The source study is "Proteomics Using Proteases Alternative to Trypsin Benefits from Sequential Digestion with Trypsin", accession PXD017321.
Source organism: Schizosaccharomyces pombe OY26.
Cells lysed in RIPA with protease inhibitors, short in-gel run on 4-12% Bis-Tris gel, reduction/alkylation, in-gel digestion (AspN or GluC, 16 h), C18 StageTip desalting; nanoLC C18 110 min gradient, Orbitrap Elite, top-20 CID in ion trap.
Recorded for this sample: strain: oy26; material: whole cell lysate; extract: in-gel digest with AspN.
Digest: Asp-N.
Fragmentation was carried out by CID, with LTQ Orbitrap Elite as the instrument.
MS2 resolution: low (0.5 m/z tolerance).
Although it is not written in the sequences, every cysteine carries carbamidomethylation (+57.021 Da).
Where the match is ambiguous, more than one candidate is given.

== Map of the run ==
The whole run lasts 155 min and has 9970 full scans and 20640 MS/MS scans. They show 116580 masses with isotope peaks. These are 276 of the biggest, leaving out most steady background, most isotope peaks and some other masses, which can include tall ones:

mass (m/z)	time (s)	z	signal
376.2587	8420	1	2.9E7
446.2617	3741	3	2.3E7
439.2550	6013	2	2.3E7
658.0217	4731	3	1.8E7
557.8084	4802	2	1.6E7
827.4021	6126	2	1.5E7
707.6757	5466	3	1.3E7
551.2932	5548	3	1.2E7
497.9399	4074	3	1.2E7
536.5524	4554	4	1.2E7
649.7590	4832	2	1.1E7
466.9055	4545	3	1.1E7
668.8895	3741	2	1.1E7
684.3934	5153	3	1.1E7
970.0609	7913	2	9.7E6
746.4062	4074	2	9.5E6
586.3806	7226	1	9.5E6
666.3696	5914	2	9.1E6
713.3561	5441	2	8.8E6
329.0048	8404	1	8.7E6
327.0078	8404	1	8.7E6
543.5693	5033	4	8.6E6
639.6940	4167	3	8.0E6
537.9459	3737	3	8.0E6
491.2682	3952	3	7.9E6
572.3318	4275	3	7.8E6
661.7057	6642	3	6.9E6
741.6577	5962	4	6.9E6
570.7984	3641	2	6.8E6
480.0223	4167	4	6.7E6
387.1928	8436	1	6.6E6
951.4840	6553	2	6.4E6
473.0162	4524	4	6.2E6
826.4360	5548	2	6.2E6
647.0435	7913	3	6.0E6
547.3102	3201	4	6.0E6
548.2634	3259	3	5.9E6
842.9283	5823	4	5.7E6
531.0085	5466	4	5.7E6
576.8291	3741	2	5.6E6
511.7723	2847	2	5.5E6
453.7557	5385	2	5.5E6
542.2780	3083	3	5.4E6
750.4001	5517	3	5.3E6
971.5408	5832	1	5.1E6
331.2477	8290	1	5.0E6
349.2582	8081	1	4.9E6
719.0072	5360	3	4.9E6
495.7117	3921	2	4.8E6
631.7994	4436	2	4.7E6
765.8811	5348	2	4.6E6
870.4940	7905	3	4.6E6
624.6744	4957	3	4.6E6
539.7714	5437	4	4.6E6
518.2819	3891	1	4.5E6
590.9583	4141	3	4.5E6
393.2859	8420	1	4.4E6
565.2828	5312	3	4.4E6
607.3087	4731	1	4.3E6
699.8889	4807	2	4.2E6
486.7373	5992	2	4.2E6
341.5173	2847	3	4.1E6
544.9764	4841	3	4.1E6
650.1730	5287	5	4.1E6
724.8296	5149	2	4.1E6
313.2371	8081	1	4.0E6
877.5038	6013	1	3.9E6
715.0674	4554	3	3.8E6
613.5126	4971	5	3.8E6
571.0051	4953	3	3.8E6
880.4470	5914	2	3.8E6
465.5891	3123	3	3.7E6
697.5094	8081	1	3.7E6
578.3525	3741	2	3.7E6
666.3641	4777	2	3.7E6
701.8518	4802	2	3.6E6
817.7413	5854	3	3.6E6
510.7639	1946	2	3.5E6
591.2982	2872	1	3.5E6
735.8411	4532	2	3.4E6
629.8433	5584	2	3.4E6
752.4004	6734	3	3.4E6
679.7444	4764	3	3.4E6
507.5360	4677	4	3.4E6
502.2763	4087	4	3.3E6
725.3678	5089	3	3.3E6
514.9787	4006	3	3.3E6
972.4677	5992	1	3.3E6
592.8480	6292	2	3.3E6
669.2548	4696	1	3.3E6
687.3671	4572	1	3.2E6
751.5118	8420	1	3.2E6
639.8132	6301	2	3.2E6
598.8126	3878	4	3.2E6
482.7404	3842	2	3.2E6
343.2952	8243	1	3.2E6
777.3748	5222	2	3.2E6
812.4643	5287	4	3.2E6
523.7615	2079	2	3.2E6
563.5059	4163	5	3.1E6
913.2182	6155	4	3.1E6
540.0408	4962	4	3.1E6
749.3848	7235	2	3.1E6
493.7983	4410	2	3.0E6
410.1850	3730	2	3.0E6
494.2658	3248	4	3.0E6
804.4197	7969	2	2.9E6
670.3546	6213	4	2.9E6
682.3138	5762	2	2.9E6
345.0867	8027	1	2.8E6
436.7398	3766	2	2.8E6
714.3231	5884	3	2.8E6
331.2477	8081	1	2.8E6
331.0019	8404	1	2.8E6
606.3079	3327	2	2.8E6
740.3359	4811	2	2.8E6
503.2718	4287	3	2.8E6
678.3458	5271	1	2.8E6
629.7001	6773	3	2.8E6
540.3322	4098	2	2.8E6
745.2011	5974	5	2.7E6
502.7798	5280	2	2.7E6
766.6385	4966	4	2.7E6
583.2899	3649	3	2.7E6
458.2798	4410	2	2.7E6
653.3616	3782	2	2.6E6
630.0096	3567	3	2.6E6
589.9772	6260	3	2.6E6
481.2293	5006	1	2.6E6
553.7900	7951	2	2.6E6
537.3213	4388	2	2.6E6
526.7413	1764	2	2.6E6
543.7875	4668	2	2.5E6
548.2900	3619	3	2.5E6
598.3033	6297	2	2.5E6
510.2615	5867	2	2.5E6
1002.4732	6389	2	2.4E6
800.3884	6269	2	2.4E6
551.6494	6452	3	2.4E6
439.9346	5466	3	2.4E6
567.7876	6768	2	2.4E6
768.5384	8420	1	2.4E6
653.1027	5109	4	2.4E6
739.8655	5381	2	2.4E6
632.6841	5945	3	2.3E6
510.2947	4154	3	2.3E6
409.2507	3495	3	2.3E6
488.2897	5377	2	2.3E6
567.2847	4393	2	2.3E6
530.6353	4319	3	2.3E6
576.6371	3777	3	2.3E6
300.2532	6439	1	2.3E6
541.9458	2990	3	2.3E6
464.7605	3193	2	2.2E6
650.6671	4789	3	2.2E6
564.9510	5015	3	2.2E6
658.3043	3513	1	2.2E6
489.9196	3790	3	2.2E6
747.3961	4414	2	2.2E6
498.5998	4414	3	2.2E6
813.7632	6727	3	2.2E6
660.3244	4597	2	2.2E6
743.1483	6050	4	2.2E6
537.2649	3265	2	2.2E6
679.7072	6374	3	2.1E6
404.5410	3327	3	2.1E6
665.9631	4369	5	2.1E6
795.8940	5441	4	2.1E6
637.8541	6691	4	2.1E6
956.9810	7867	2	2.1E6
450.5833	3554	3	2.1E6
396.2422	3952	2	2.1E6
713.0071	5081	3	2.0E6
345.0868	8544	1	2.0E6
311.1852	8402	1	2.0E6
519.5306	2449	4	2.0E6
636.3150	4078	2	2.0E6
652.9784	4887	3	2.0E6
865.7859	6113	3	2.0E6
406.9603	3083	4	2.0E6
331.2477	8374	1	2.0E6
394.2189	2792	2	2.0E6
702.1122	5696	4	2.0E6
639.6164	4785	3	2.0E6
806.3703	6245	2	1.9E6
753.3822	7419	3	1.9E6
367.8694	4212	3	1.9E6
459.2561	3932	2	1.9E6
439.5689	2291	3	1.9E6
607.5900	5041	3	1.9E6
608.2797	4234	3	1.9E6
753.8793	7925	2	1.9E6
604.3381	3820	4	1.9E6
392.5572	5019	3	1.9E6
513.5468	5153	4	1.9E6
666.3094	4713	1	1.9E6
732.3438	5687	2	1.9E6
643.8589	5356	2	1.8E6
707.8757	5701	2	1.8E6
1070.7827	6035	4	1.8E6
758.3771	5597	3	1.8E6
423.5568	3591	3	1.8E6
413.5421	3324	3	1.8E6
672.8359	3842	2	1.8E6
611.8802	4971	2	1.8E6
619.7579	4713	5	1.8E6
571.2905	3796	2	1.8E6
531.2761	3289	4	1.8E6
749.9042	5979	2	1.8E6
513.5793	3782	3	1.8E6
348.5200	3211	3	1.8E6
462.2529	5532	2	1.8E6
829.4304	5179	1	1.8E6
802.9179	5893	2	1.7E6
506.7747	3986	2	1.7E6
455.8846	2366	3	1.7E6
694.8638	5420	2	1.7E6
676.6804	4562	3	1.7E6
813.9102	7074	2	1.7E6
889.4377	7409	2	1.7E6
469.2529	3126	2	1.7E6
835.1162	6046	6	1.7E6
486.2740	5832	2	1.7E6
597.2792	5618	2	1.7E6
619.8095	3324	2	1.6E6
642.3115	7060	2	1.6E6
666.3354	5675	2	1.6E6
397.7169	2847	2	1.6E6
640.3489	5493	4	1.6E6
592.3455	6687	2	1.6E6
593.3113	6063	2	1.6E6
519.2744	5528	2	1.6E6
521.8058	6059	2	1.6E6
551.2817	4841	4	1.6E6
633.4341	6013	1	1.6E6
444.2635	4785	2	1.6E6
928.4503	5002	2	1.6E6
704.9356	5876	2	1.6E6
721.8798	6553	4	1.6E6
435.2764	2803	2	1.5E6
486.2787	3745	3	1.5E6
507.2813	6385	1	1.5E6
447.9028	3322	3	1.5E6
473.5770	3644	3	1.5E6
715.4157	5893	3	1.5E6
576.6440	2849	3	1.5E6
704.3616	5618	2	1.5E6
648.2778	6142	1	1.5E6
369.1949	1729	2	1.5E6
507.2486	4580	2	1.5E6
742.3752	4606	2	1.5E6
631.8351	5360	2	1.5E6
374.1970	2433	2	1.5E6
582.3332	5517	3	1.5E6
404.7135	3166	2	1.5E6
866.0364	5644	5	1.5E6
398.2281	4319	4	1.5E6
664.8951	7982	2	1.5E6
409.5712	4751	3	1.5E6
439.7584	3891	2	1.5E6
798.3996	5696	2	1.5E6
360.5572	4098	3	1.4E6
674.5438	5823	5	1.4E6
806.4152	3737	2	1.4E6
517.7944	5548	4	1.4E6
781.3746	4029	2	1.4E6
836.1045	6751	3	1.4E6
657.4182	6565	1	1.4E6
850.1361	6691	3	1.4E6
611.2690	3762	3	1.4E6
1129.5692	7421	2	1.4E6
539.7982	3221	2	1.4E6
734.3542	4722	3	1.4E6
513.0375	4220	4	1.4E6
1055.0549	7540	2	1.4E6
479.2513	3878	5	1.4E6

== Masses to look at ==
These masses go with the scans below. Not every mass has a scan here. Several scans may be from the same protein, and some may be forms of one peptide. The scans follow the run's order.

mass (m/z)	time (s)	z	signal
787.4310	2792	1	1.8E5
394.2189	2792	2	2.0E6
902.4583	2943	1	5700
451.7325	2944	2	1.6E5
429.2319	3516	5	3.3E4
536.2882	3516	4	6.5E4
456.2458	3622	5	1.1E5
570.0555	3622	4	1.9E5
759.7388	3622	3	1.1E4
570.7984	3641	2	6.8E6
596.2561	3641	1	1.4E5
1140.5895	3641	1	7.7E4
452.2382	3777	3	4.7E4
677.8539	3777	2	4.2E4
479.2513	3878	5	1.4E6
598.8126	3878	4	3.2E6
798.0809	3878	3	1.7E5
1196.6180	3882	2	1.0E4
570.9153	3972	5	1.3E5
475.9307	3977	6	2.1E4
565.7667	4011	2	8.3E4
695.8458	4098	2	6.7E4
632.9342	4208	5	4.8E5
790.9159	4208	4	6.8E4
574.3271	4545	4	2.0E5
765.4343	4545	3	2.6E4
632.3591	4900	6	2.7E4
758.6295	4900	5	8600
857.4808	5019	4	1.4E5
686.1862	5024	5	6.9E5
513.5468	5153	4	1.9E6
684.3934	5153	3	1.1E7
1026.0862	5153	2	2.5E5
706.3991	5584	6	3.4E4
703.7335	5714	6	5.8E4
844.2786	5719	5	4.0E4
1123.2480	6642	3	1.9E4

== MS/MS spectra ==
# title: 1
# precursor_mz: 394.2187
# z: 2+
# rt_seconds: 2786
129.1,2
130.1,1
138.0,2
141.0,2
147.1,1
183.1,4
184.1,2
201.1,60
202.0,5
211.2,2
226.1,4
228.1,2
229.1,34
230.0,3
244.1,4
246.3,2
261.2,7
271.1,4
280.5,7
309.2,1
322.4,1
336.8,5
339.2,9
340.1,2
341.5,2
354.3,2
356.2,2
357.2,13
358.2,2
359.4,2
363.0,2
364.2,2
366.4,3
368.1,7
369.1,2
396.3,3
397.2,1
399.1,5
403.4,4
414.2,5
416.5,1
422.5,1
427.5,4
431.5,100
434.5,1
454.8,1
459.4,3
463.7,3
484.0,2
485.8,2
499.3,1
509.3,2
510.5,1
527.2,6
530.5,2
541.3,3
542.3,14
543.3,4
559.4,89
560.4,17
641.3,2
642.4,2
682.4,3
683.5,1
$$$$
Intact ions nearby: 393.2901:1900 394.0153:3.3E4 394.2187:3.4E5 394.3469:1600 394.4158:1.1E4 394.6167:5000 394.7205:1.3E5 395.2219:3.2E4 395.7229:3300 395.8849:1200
Annotated peaks: 261.2 -> y2+, 431.5 -> y4+, 559.4 -> y5+, 229.1 -> b2+, 357.2 -> b3+, 527.2 -> b5+, 641.3 -> b6+, 129.1 -> y1-H2O+, 244.1 -> y2-NH3+, 541.3 -> y5-H2O+, 542.3 -> y5-NH3+, 339.2 -> b3-H2O+, 396.3 -> b4-H2O+, 201.1 -> a2+, 358.2 -> b3+ M+1, 543.3 -> y5-NH3+ M+1, 560.4 -> y5+ M+1
Peptide matches:
1) DLQGLNK (prob. 0.99)

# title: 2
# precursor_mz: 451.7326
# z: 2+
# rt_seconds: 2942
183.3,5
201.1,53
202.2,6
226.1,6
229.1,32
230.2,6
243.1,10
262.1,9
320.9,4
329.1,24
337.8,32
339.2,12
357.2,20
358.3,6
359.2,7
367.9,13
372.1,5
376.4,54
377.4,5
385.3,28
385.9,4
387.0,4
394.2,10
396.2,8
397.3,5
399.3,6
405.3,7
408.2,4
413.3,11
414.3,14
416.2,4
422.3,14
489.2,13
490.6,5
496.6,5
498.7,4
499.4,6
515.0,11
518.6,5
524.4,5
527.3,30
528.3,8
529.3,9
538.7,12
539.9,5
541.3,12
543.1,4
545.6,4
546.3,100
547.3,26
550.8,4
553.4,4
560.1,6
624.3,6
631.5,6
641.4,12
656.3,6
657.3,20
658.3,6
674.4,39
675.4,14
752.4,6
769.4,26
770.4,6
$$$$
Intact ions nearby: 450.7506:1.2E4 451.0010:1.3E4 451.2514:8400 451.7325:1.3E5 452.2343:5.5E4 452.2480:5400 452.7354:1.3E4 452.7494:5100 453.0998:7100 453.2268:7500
Compared with scan 1, the neutral mass is about 115.03 Da heavier. Recurring here: scan 1's b2+, b3+, b5+ and b6+. Shifted by that mass: scan 1's y4+ to 546.3 (y5+ here), y5+ to 674.4 (y6+ here).
Annotated peaks: 262.1 -> y2+, 489.2 -> y4+, 546.3 -> y5+, 674.4 -> y6+, 337.8 -> y6++, 394.2 -> y7++, 229.1 -> b2+, 357.2 -> b3+, 414.3 -> b4+, 527.3 -> b5+, 641.4 -> b6+, 769.4 -> b7+, 359.2 -> y3-NH3+, 529.3 -> y5-NH3+, 656.3 -> y6-H2O+, 657.3 -> y6-NH3+, 339.2 -> b3-H2O+, 396.2 -> b4-H2O+, 624.3 -> b6-NH3+, 752.4 -> b7-NH3+, 201.1 -> a2+, 329.1 -> a3+, 376.4 -> y3+ or b7-H2O++, 385.3 -> b7++ or y7-H2O++, 547.3 -> y5+ M+1, 658.3 -> y6-NH3+ M+1, 675.4 -> y6+ M+1
Peptide matches:
1) DLQGLNKD (prob. 0.99)

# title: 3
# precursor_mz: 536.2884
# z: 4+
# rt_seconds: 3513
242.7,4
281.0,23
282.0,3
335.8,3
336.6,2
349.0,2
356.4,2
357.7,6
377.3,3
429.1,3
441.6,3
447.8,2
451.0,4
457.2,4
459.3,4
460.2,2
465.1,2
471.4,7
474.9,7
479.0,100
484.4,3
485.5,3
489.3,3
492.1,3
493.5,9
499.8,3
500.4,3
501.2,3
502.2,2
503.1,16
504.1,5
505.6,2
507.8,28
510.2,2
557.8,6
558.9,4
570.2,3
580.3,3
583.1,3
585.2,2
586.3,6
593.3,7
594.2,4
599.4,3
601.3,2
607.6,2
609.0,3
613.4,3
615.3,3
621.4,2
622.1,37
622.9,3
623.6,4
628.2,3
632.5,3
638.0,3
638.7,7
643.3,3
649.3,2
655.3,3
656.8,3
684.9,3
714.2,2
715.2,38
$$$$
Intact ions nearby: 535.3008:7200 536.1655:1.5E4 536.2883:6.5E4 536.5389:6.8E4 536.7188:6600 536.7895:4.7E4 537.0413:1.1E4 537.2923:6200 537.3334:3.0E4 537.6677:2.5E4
Annotated peaks: 493.5 -> y7++, 622.1 -> y10++, 715.2 -> y11++, 586.3 -> b5+, 479.0 -> b8++
Peptide matches:
1) DDARKKWGAEQVQIWRR (prob. 0.99)

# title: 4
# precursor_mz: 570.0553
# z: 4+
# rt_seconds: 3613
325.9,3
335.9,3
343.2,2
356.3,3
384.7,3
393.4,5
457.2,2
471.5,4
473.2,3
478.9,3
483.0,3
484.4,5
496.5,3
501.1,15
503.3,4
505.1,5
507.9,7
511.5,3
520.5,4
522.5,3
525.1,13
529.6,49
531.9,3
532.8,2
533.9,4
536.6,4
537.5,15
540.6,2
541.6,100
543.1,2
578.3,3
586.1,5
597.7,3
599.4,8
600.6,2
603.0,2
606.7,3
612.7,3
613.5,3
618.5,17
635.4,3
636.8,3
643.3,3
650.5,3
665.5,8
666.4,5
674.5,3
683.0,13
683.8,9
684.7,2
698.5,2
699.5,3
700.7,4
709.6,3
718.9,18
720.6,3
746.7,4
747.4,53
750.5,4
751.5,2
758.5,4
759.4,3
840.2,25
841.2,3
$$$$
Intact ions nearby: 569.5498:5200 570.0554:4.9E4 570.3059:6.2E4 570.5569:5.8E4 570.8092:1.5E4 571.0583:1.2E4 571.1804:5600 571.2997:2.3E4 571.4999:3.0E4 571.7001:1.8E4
Annotated peaks: 683.0 -> y10++, 747.4 -> y12++, 343.2 -> b3+, 599.4 -> b5+, 618.5 -> y9++ or b15+++, 840.2 -> y13++ or b14-H2O++
Peptide matches:
1) DARKKWGAEQVQIWRRSY (prob. 0.99)

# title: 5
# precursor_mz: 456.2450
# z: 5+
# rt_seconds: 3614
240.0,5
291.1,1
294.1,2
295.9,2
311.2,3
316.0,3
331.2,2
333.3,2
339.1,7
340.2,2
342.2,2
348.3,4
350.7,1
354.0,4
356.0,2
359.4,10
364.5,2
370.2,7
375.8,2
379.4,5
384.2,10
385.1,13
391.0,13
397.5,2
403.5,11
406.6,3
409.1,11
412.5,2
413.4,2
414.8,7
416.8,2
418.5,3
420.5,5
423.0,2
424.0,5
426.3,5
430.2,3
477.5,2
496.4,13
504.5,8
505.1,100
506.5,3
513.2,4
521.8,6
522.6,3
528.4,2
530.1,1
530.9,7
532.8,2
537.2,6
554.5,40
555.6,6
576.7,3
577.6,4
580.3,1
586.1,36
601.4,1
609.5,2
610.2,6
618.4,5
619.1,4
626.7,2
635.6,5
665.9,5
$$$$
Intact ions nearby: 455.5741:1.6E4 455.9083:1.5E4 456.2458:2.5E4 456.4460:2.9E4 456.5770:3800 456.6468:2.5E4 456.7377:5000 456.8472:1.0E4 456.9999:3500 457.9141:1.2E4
Annotated peaks: 505.1 -> y7++, 586.1 -> b10++, 391.0 -> b10+++, 384.2 -> y5++ or b6-H2O++, 554.5 -> y8++ or y13-H2O+++
Peptide matches:
1) DARKKWGAEQVQIWRRSY (prob. 0.90)

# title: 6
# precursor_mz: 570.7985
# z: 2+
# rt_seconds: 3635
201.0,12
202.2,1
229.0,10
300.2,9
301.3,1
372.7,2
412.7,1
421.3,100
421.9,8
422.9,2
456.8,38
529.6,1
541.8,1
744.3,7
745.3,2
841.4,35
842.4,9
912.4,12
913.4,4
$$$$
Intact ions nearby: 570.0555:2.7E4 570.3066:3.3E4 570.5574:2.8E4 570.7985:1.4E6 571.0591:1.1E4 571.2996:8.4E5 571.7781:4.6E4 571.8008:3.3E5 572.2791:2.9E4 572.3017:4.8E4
Annotated peaks: 744.3 -> y7+, 372.7 -> y7++, 841.4 -> y8+, 421.3 -> y8++, 912.4 -> y9+, 456.8 -> y9++, 229.0 -> b2+, 300.2 -> b3+, 201.0 -> a2+, 745.3 -> y7+ M+1, 842.4 -> y8+ M+1, 913.4 -> y9+ M+1
Peptide matches:
1) DIAPPNGESLK (prob. 0.90)

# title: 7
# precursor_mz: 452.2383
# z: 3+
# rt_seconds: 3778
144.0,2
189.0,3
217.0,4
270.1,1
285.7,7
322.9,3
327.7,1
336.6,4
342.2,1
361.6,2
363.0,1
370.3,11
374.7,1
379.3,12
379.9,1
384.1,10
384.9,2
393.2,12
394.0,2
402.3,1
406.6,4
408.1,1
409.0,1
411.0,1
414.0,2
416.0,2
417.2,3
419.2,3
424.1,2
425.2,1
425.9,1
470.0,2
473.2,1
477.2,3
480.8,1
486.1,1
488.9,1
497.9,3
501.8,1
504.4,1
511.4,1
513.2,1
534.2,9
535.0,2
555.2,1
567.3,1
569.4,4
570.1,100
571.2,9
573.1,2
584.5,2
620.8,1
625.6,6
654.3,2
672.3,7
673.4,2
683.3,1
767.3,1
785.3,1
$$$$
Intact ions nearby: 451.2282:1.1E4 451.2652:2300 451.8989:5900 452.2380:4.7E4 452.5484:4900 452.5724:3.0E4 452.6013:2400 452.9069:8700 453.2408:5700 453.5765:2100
Annotated peaks: 285.7 -> y4++, 470.0 -> y7++, 534.2 -> y8++, 414.0 -> y10+++, 217.0 -> b2+, 417.2 -> b4+, 672.3 -> b6+, 336.6 -> b6++, 393.2 -> b7++, 384.1 -> b7-H2O++, 189.0 -> a2+, 570.1 -> y4+ or y9++, 673.4 -> b6+ M+1
Peptide matches:
1) DTAERVLPYYK (prob. 0.99)

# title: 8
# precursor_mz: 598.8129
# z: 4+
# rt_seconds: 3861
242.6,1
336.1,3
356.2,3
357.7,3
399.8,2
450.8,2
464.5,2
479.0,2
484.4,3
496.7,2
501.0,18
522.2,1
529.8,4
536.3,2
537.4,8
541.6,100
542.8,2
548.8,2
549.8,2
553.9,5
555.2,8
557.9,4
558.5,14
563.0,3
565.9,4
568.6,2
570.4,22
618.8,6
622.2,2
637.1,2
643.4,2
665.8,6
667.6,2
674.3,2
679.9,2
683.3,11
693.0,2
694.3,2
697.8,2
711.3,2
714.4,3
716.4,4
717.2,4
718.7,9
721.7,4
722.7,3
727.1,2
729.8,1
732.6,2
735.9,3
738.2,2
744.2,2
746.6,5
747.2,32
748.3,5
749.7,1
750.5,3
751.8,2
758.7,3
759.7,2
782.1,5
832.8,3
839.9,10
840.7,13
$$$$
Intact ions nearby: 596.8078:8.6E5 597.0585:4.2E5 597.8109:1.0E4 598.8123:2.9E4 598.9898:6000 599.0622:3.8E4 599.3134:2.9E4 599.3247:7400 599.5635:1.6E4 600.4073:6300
Against scan 4, the neutral mass is about 115.03 Da heavier. Recurring here: scan 4's y10++ and y12++. Shifted by that mass: that scan's b5+ to 714.4 (b6+ here).
Annotated peaks: 683.3 -> y10++, 718.7 -> y11++, 747.2 -> y12++, 839.9 -> y13++, 714.4 -> b6+, 570.4 -> b10-H2O++
Peptide matches:
1) DDARKKWGAEQVQIWRRSY (prob. 0.99)

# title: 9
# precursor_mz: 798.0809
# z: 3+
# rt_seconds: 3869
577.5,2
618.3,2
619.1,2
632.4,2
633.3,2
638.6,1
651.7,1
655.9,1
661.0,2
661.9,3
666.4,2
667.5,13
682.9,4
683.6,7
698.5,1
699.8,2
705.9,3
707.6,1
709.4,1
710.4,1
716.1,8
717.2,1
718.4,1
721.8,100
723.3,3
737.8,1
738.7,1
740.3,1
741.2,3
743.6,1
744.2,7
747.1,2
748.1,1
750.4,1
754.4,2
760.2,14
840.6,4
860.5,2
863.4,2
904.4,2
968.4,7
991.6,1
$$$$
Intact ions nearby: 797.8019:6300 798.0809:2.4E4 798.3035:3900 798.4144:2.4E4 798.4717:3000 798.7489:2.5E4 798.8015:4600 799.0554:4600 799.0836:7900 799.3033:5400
Annotated peaks: 618.3 -> y9++, 682.9 -> y10++, 721.8 -> y17+++, 760.2 -> y18+++
Peptide matches:
1) DDARKKWGAEQVQIWRRSY (prob. 0.90)

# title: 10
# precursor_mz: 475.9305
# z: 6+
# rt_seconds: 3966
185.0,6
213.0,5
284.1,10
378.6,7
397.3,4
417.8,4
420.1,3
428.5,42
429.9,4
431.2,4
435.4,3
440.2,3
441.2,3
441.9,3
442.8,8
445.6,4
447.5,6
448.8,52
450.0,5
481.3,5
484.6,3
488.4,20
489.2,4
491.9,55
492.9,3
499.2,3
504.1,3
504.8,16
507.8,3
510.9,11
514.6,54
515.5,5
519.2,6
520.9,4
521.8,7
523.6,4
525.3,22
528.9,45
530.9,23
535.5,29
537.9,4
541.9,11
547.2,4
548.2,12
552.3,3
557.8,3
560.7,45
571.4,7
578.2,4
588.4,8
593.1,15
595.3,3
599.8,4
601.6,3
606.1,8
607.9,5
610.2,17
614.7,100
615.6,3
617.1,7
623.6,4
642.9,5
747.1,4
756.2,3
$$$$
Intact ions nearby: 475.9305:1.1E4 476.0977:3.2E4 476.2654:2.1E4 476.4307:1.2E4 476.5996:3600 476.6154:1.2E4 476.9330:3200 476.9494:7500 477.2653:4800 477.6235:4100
Annotated peaks: 514.6 -> y4+, 213.0 -> b2+, 284.1 -> b3+, 397.3 -> b4+, 504.8 -> y13+++ or b15+++, 515.5 -> y4+ M+1
Peptide matches:
1) DPALSETGIKEAKLGGERLKSRGYKF (prob. 0.99)

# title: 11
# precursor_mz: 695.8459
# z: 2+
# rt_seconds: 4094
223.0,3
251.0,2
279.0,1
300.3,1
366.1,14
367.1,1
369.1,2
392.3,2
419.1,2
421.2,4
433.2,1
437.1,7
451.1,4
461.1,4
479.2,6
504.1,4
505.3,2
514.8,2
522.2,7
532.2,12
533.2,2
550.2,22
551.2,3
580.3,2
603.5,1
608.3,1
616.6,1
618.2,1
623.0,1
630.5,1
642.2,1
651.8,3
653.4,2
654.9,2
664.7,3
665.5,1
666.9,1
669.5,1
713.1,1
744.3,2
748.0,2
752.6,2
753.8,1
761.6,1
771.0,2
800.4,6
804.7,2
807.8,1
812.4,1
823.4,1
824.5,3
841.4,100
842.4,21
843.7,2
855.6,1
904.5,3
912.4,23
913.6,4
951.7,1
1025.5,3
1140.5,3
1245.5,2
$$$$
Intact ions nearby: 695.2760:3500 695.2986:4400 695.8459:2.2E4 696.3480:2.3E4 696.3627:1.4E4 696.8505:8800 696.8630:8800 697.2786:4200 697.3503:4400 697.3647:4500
Against scan 6, the neutral mass is about 250.09 Da heavier. The peaks in common include that scan's y8+, y8++ and y9+. Moved by the same mass: scan 6's b2+ to 479.2 (b4+ here), b3+ to 550.2 (b5+ here).
Annotated peaks: 841.4 -> y8+, 421.2 -> y8++, 912.4 -> y9+, 1025.5 -> y10+, 1140.5 -> y11+, 251.0 -> b2+, 366.1 -> b3+, 479.2 -> b4+, 550.2 -> b5+, 824.5 -> y8-NH3+, 461.1 -> b4-H2O+, 532.2 -> b5-H2O+, 223.0 -> a2+, 451.1 -> a4+, 522.2 -> a5+, 367.1 -> b3+ M+1, 551.2 -> b5+ M+1, 842.4 -> y8+ M+1, 913.6 -> y9+ M+1
Peptide matches:
1) SYDIAPPNGESLK (prob. 0.99)

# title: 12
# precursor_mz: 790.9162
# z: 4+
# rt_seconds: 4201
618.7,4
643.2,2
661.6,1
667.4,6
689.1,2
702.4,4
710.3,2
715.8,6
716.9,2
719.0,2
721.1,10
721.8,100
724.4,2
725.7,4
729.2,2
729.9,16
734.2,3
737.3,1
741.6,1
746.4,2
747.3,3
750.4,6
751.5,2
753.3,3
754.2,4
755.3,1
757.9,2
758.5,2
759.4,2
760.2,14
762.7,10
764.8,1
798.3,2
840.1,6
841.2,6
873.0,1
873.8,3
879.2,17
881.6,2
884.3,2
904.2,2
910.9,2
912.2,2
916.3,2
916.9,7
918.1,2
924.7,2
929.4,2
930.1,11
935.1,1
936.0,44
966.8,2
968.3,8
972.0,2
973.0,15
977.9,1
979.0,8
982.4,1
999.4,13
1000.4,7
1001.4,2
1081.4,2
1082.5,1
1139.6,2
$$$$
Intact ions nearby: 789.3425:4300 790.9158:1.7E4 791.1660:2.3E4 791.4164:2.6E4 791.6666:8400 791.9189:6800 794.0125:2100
Annotated peaks: 840.1 -> y13++, 904.2 -> y14++, 968.3 -> y15++, 721.8 -> y17+++, 879.2 -> y21+++, 936.0 -> y23+++, 884.3 -> b8+, 999.4 -> b9+, 750.4 -> y5-NH3+, 751.5 -> y5-NH3+ M+1, 1000.4 -> b9+ M+1
Peptide matches:
1) DLQGLNKDDARKKWGAEQVQIWRRSY (prob. 0.95)

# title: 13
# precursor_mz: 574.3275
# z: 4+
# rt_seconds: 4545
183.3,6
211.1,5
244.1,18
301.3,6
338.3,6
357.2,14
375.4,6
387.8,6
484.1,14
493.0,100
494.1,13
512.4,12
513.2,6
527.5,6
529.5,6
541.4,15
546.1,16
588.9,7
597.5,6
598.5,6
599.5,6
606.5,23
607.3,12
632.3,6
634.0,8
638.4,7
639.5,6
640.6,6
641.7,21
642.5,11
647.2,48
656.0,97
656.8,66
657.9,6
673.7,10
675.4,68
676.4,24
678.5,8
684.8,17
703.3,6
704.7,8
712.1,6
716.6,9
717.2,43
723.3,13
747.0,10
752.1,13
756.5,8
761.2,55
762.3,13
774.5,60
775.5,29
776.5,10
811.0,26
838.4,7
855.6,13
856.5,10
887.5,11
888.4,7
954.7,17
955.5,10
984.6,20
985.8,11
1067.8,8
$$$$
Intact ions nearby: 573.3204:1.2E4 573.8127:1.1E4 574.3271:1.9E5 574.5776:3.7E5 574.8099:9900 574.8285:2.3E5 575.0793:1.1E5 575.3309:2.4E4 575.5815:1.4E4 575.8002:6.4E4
Annotated peaks: 375.4 -> y3+, 512.4 -> y4+, 675.4 -> y5+, 338.3 -> y5++, 774.5 -> y6+, 387.8 -> y6++, 887.5 -> y7+, 984.6 -> y8+, 493.0 -> y8++, 684.8 -> y18+++, 244.1 -> b2+, 357.2 -> b3+, 527.5 -> b9++, 606.5 -> b11++, 656.0 -> b12++, 761.2 -> b14++, 717.2 -> b19+++, 756.5 -> y6-H2O+, 597.5 -> b11-H2O++, 752.1 -> b14-H2O++, 954.7 -> a8+, 647.2 -> y17+++ or b12-H2O++, 704.7 -> b13++ or y13-H2O++, 676.4 -> y5+ M+1, 775.5 -> y6+ M+1, 888.4 -> y7+ M+1, 985.8 -> y8+ M+1
Peptide matches:
1) DQIVKRELATGVPIVYHLDK (prob. 0.99)

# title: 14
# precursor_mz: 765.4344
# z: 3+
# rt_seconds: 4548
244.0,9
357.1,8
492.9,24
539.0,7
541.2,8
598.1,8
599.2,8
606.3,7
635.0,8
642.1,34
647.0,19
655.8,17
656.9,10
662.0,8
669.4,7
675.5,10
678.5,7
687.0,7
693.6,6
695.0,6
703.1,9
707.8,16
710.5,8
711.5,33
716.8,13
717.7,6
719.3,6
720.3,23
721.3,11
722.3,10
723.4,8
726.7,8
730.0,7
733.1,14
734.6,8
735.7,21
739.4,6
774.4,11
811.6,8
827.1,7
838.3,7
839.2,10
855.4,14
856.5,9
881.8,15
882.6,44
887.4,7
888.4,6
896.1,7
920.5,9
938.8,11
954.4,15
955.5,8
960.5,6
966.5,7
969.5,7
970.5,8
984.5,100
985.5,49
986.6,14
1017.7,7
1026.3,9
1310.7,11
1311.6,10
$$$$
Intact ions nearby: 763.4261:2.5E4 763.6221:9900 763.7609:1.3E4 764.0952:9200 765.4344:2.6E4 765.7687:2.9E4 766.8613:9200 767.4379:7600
The same neutral mass as scan 13, in a different charge state and at about the same time. The peaks in common include scan 13's b11++, b12++, b19+++, y5+, y6+, y7+, y8+ and y8++.
Annotated peaks: 675.5 -> y5+, 774.4 -> y6+, 887.4 -> y7+, 984.5 -> y8+, 492.9 -> y8++, 920.5 -> y16++, 969.5 -> y17++, 1026.3 -> y18++, 244.0 -> b2+, 357.1 -> b3+, 606.3 -> b11++, 1310.7 -> b12+, 655.8 -> b12++, 716.8 -> b19+++, 966.5 -> y8-H2O+, 647.0 -> b12-H2O++ or y17+++, 985.5 -> y8+ M+1, 1311.6 -> b12+ M+1
Peptide matches:
1) DQIVKRELATGVPIVYHLDK (prob. 0.99)

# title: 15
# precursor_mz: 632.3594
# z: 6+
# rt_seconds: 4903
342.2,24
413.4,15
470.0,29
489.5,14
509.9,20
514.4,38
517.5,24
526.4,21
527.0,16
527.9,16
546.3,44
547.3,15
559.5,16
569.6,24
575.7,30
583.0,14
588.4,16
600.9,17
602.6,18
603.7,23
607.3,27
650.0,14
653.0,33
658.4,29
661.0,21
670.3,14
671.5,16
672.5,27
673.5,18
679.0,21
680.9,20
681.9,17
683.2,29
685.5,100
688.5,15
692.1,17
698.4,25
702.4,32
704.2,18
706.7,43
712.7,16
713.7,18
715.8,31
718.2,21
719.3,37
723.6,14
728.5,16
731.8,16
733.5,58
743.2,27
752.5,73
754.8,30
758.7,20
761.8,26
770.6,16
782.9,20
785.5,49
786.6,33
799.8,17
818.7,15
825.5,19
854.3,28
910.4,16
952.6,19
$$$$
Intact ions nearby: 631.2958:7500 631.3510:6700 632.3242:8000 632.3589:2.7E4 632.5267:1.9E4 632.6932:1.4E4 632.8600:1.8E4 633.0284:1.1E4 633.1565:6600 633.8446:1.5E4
Annotated peaks: 489.5 -> y4+, 546.3 -> y5+, 683.2 -> y6+, 825.5 -> y8+, 910.4 -> y17++, 653.0 -> y18+++, 685.5 -> y19+++, 672.5 -> b6+, 785.5 -> b7+, 547.3 -> y5+ M+1
Peptide matches:
1) DTAERVLPYYKSTIVPHILKGEKVLIAAHGNSLR (prob. 0.99)

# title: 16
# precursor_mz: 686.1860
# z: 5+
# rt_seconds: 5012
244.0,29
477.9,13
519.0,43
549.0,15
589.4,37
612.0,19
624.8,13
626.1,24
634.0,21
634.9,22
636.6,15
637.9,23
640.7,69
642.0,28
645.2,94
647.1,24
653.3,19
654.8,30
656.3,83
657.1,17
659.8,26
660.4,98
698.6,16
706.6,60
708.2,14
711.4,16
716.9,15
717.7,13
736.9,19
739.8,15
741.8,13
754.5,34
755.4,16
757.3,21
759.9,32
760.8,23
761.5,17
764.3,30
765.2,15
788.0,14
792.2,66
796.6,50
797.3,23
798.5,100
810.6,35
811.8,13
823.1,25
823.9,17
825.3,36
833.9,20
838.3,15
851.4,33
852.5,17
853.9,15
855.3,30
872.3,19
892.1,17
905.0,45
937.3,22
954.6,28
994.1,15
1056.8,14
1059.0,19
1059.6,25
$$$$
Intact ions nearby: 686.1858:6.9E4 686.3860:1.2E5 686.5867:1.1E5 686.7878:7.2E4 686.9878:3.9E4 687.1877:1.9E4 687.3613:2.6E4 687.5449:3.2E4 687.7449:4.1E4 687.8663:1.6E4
Compared with scan 14, the neutral mass is about 1132.61 Da heavier. Recurring here: that scan's b2+ and b12++. Shifted by that mass, divided by the ion's charge: that scan's y8++ to 1059.0 (y18++ here).
Annotated peaks: 589.4 -> y5+, 851.4 -> y7+, 519.0 -> y9++, 754.5 -> y13++, 823.1 -> y14++, 636.6 -> y16+++, 1059.0 -> y18++, 706.6 -> y18+++, 244.0 -> b2+, 656.3 -> b12++, 810.6 -> b15++, 892.1 -> b16++, 640.7 -> b17+++ or y11++, 852.5 -> y7+ M+1
Peptide matches:
1) DQIVKRELATGVPIVYHLDKDGKYVSKELI (prob. 0.90)

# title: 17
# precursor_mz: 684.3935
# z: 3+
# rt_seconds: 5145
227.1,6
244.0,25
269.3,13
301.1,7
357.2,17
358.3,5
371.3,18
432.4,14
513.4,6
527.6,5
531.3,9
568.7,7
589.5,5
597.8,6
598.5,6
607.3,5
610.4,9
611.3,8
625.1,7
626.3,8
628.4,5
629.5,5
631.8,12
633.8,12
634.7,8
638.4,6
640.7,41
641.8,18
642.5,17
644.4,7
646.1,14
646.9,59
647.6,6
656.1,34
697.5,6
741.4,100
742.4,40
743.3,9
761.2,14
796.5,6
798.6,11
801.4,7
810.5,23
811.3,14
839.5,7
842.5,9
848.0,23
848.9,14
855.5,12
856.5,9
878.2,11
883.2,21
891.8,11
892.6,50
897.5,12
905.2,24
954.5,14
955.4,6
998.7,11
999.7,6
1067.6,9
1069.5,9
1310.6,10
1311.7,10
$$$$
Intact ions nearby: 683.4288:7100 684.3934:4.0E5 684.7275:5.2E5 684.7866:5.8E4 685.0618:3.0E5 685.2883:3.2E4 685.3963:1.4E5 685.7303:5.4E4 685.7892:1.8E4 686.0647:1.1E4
Compared with scan 13, the neutral mass is about 243.12 Da lighter. The peaks in common include that scan's b2+, b3+, b12++ and b14++. Moved by the same mass: that scan's y4+ to 269.3 (y2+ here), y6+ to 531.3 (y4+ here), y7+ to 644.4 (y5+ here), y8+ to 741.4 (y6+ here).
Annotated peaks: 269.3 -> y2+, 531.3 -> y4+, 644.4 -> y5+, 741.4 -> y6+, 897.5 -> y8+, 1069.5 -> y10+, 798.6 -> y14++, 848.0 -> y15++, 646.1 -> y17+++, 244.0 -> b2+, 357.2 -> b3+, 1310.6 -> b12+, 656.1 -> b12++, 761.2 -> b14++, 810.5 -> b15++, 640.7 -> b17+++, 626.3 -> y5-H2O+, 227.1 -> b2-NH3+, 568.7 -> b10-H2O++, 646.9 -> b12-H2O++, 801.4 -> b15-H2O++, 883.2 -> b16-H2O++, 954.5 -> a8+, 358.3 -> b3+ M+1, 742.4 -> y6+ M+1
Peptide matches:
1) DQIVKRELATGVPIVYHL (prob. 0.99)

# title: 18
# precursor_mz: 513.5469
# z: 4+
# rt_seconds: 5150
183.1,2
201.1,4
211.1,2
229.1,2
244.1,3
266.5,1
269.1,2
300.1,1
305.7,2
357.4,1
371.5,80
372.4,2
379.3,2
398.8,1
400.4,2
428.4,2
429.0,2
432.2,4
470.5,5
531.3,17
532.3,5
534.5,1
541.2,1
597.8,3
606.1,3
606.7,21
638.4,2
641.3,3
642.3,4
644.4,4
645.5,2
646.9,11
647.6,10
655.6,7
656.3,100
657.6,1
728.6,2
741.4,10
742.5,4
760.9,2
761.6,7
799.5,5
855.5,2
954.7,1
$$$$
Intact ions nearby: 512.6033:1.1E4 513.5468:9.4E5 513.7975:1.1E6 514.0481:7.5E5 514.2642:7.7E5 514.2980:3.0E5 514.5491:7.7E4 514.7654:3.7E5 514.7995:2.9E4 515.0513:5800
Same neutral mass as scan 17, in a different charge state and at about the same time. The peaks in common include that scan's b2+, y4+, y5+ and y6+.
Annotated peaks: 432.2 -> y3+, 531.3 -> y4+, 644.4 -> y5+, 741.4 -> y6+, 371.5 -> y6++, 244.1 -> b2+, 606.7 -> b11++, 646.9 -> b12-H2O++, 647.6 -> y12-H2O++ or b12-NH3++, 656.3 -> y12++ or b12++, 532.3 -> y4+ M+1, 645.5 -> y5+ M+1, 742.5 -> y6+ M+1
Peptide matches:
1) DQIVKRELATGVPIVYHL (prob. 0.99)

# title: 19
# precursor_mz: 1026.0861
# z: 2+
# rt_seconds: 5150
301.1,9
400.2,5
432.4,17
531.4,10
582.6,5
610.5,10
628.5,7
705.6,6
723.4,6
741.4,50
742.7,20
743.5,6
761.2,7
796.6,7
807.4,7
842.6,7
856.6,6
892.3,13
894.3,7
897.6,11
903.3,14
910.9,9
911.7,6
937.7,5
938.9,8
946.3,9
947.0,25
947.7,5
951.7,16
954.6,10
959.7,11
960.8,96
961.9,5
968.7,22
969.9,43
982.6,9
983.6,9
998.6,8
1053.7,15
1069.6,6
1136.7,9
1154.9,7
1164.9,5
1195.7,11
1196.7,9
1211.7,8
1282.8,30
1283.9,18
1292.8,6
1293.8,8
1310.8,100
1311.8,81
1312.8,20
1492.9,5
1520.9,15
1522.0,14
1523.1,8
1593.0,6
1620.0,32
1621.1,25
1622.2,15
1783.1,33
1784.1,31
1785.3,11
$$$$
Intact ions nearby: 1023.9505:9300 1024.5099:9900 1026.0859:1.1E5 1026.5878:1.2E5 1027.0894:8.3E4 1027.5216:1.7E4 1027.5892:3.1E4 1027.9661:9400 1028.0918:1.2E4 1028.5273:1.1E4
Same neutral mass as scan 18, in a different charge state and at about the same time. Shared peaks include scan 18's y3+, y4+ and y6+.
Annotated peaks: 432.4 -> y3+, 531.4 -> y4+, 741.4 -> y6+, 897.6 -> y8+, 998.6 -> y9+, 1069.6 -> y10+, 1311.8 -> y12+, 968.7 -> y17++, 982.6 -> b8+, 1053.7 -> b9+, 1154.9 -> b10+, 1211.7 -> b11+, 1310.8 -> b12+, 1520.9 -> b14+, 761.2 -> b14++, 1620.0 -> b15+, 1783.1 -> b16+, 892.3 -> b16++, 960.8 -> b17++, 1164.9 -> y11-H2O+, 959.7 -> y17-H2O++, 1136.7 -> b10-H2O+, 1292.8 -> b12-H2O+, 951.7 -> b17-H2O++, 954.6 -> a8+, 1282.8 -> a12+, 1312.8 -> y12+ M+1, 1522.0 -> b14+ M+1, 1621.1 -> b15+ M+1, 1784.1 -> b16+ M+1
Peptide matches:
1) DQIVKRELATGVPIVYHL (prob. 0.99)

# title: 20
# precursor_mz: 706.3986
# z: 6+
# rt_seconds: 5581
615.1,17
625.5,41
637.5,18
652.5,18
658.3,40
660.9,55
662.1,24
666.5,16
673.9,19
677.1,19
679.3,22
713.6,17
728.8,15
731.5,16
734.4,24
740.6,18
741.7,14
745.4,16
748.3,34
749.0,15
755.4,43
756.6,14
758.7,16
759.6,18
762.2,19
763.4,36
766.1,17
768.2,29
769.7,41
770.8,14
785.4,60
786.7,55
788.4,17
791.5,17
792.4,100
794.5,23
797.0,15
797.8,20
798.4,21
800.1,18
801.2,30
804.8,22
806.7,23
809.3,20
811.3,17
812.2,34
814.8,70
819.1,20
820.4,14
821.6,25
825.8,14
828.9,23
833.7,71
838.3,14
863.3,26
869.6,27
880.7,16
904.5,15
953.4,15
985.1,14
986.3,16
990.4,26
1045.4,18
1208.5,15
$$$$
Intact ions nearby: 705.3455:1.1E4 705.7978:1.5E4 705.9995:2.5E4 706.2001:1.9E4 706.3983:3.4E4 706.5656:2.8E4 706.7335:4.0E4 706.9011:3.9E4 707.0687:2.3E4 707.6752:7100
Annotated peaks: 990.4 -> y9+, 755.4 -> y21+++, 785.4 -> b7+, 1045.4 -> b9+, 1208.5 -> b10+, 763.4 -> b13++
Peptide matches:
1) DTAERVLPYYKSTIVPHILKGEKVLIAAHGNSLRALIM(ox) (prob. 0.90)

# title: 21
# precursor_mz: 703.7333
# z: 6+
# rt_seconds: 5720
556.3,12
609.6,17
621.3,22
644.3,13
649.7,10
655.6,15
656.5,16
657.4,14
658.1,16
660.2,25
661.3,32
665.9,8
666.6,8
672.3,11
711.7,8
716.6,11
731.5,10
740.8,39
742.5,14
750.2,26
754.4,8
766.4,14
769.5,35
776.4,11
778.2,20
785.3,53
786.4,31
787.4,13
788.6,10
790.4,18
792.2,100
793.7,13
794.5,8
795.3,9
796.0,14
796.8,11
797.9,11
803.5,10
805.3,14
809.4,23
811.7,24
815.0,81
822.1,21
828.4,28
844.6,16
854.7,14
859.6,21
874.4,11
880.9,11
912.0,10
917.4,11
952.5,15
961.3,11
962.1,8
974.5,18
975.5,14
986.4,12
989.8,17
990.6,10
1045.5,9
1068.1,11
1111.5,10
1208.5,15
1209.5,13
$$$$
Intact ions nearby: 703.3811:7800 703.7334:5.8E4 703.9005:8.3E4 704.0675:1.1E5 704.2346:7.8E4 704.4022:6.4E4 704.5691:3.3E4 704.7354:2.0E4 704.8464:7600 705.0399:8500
Against scan 20, this peptide measures about 15.99 Da lighter. Shared peaks include scan 20's b7+, b9+ and b10+. Moved by the same mass: scan 20's y9+ to 974.5.
Annotated peaks: 716.6 -> y6+, 803.5 -> y7+, 917.4 -> y8+, 974.5 -> y9+, 1111.5 -> y10+, 740.8 -> y14++, 672.3 -> b6+, 785.3 -> b7+, 1045.5 -> b9+, 1208.5 -> b10+, 556.3 -> b5-NH3+ or y10++, 786.4 -> b7+ M+1, 975.5 -> y9+ M+1, 1209.5 -> b10+ M+1
Peptide matches:
1) DTAERVLPYYKSTIVPHILKGEKVLIAAHGNSLRALIM (prob. 0.90)

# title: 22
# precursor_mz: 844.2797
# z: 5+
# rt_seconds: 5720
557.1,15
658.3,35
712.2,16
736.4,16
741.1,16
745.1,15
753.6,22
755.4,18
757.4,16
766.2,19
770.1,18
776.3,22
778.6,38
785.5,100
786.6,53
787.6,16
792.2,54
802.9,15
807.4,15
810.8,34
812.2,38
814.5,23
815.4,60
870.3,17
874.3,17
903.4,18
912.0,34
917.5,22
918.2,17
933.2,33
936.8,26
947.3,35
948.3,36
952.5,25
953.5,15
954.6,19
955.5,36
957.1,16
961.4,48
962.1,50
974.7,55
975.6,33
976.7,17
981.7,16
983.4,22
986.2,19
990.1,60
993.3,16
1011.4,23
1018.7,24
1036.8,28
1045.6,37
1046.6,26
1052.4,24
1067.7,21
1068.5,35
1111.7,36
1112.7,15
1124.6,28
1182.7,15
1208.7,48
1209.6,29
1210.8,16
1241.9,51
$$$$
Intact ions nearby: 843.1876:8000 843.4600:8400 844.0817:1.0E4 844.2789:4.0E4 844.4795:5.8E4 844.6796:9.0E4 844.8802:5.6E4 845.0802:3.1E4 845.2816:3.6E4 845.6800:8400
The same neutral mass as scan 21, at another charge and at about the same time. Recurring here: scan 21's b7+, b9+, b10+, y9+ and y10+.
Annotated peaks: 974.7 -> y9+, 1111.7 -> y10+, 1182.7 -> y11+, 947.3 -> y18++, 1011.4 -> y19++, 1067.7 -> y20++, 1124.6 -> y21++, 961.4 -> y27+++, 785.5 -> b7+, 1045.6 -> b9+, 1208.7 -> b10+, 986.2 -> b17++, 917.5 -> y8+ or b16++, 786.6 -> b7+ M+1, 975.6 -> y9+ M+1, 1046.6 -> b9+ M+1, 1112.7 -> y10+ M+1, 1209.6 -> b10+ M+1
Peptide matches:
1) DTAERVLPYYKSTIVPHILKGEKVLIAAHGNSLRALIM (prob. 0.90)

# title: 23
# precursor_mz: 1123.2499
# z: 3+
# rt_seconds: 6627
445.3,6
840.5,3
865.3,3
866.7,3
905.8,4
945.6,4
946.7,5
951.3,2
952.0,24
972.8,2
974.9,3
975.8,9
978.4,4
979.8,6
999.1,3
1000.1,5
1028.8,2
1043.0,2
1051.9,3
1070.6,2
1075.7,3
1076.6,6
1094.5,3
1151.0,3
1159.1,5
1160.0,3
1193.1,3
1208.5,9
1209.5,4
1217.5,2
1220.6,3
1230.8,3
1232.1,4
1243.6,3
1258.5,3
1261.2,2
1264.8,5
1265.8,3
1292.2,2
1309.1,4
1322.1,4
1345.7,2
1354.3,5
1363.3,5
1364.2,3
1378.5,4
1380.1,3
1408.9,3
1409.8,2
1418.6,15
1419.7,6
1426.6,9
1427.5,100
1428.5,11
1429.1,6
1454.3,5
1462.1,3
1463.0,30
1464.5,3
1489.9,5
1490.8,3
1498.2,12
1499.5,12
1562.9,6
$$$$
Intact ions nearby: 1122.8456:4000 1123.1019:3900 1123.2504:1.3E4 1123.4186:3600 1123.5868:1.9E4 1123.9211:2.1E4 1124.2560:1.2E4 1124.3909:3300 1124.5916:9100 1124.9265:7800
Annotated peaks: 978.4 -> y8+, 1220.6 -> y10+, 1208.5 -> y20++, 1264.8 -> y21++, 1378.5 -> y23++, 1426.6 -> y24++, 1498.2 -> y26++, 445.3 -> b4+, 840.5 -> b8+, 1309.1 -> b23++, 1418.6 -> y24-NH3++
Peptide matches:
1) (ac)-TTEAAPNLLVLTRHGESEWNKLNLFTGWK (prob. 0.90)

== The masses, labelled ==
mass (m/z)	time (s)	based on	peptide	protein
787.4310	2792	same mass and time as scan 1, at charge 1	DLQGLNK	gpm1
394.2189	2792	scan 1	DLQGLNK	gpm1
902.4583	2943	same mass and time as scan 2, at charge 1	DLQGLNKD	gpm1
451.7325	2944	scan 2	DLQGLNKD	gpm1
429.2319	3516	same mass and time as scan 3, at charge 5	DDARKKWGAEQVQIWRR	gpm1
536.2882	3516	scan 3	DDARKKWGAEQVQIWRR	gpm1
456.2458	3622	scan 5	DARKKWGAEQVQIWRRSY	gpm1
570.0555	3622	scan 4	DARKKWGAEQVQIWRRSY	gpm1
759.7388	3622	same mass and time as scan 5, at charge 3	DARKKWGAEQVQIWRRSY	gpm1
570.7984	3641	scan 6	DIAPPNGESLK	gpm1
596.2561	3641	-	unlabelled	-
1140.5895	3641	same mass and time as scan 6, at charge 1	DIAPPNGESLK	gpm1
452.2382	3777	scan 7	DTAERVLPYYK	gpm1
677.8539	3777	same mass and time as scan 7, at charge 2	DTAERVLPYYK	gpm1
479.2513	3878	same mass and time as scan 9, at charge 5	DDARKKWGAEQVQIWRRSY	gpm1
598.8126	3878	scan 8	DDARKKWGAEQVQIWRRSY	gpm1
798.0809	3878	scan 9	DDARKKWGAEQVQIWRRSY	gpm1
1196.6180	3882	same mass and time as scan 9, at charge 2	DDARKKWGAEQVQIWRRSY	gpm1
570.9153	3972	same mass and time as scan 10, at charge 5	DPALSETGIKEAKLGGERLKSRGYKF	gpm1
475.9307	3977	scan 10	DPALSETGIKEAKLGGERLKSRGYKF	gpm1
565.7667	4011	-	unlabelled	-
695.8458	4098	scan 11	SYDIAPPNGESLK	gpm1
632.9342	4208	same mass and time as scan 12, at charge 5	DLQGLNKDDARKKWGAEQVQIWRRSY	gpm1
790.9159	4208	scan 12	DLQGLNKDDARKKWGAEQVQIWRRSY	gpm1
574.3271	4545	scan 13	DQIVKRELATGVPIVYHLDK	gpm1
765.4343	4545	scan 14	DQIVKRELATGVPIVYHLDK	gpm1
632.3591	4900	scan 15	DTAERVLPYYKSTIVPHILKGEKVLIAAHGNSLR	gpm1
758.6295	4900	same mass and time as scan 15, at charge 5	DTAERVLPYYKSTIVPHILKGEKVLIAAHGNSLR	gpm1
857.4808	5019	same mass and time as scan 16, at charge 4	DQIVKRELATGVPIVYHLDKDGKYVSKELI	gpm1
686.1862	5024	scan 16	DQIVKRELATGVPIVYHLDKDGKYVSKELI	gpm1
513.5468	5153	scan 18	DQIVKRELATGVPIVYHL	gpm1
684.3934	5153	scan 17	DQIVKRELATGVPIVYHL	gpm1
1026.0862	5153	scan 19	DQIVKRELATGVPIVYHL	gpm1
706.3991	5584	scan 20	DTAERVLPYYKSTIVPHILKGEKVLIAAHGNSLRALIM(ox)	gpm1
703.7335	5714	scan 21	DTAERVLPYYKSTIVPHILKGEKVLIAAHGNSLRALIM	gpm1
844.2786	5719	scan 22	DTAERVLPYYKSTIVPHILKGEKVLIAAHGNSLRALIM	gpm1
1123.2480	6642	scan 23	(ac)-TTEAAPNLLVLTRHGESEWNKLNLFTGWK	gpm1

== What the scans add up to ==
- Scans 1, 2, 3, 4, 5, 6, 7, 8, 9, 10, 11, 12, 13, 14, 15, 16, 17, 18, 19, 20, 21, 22 and 23: 16 peptides of Phosphoglycerate mutase (gpm1, P36623). These scans cover residues 2-56, 98-172 and 180-209 of its 211 residues.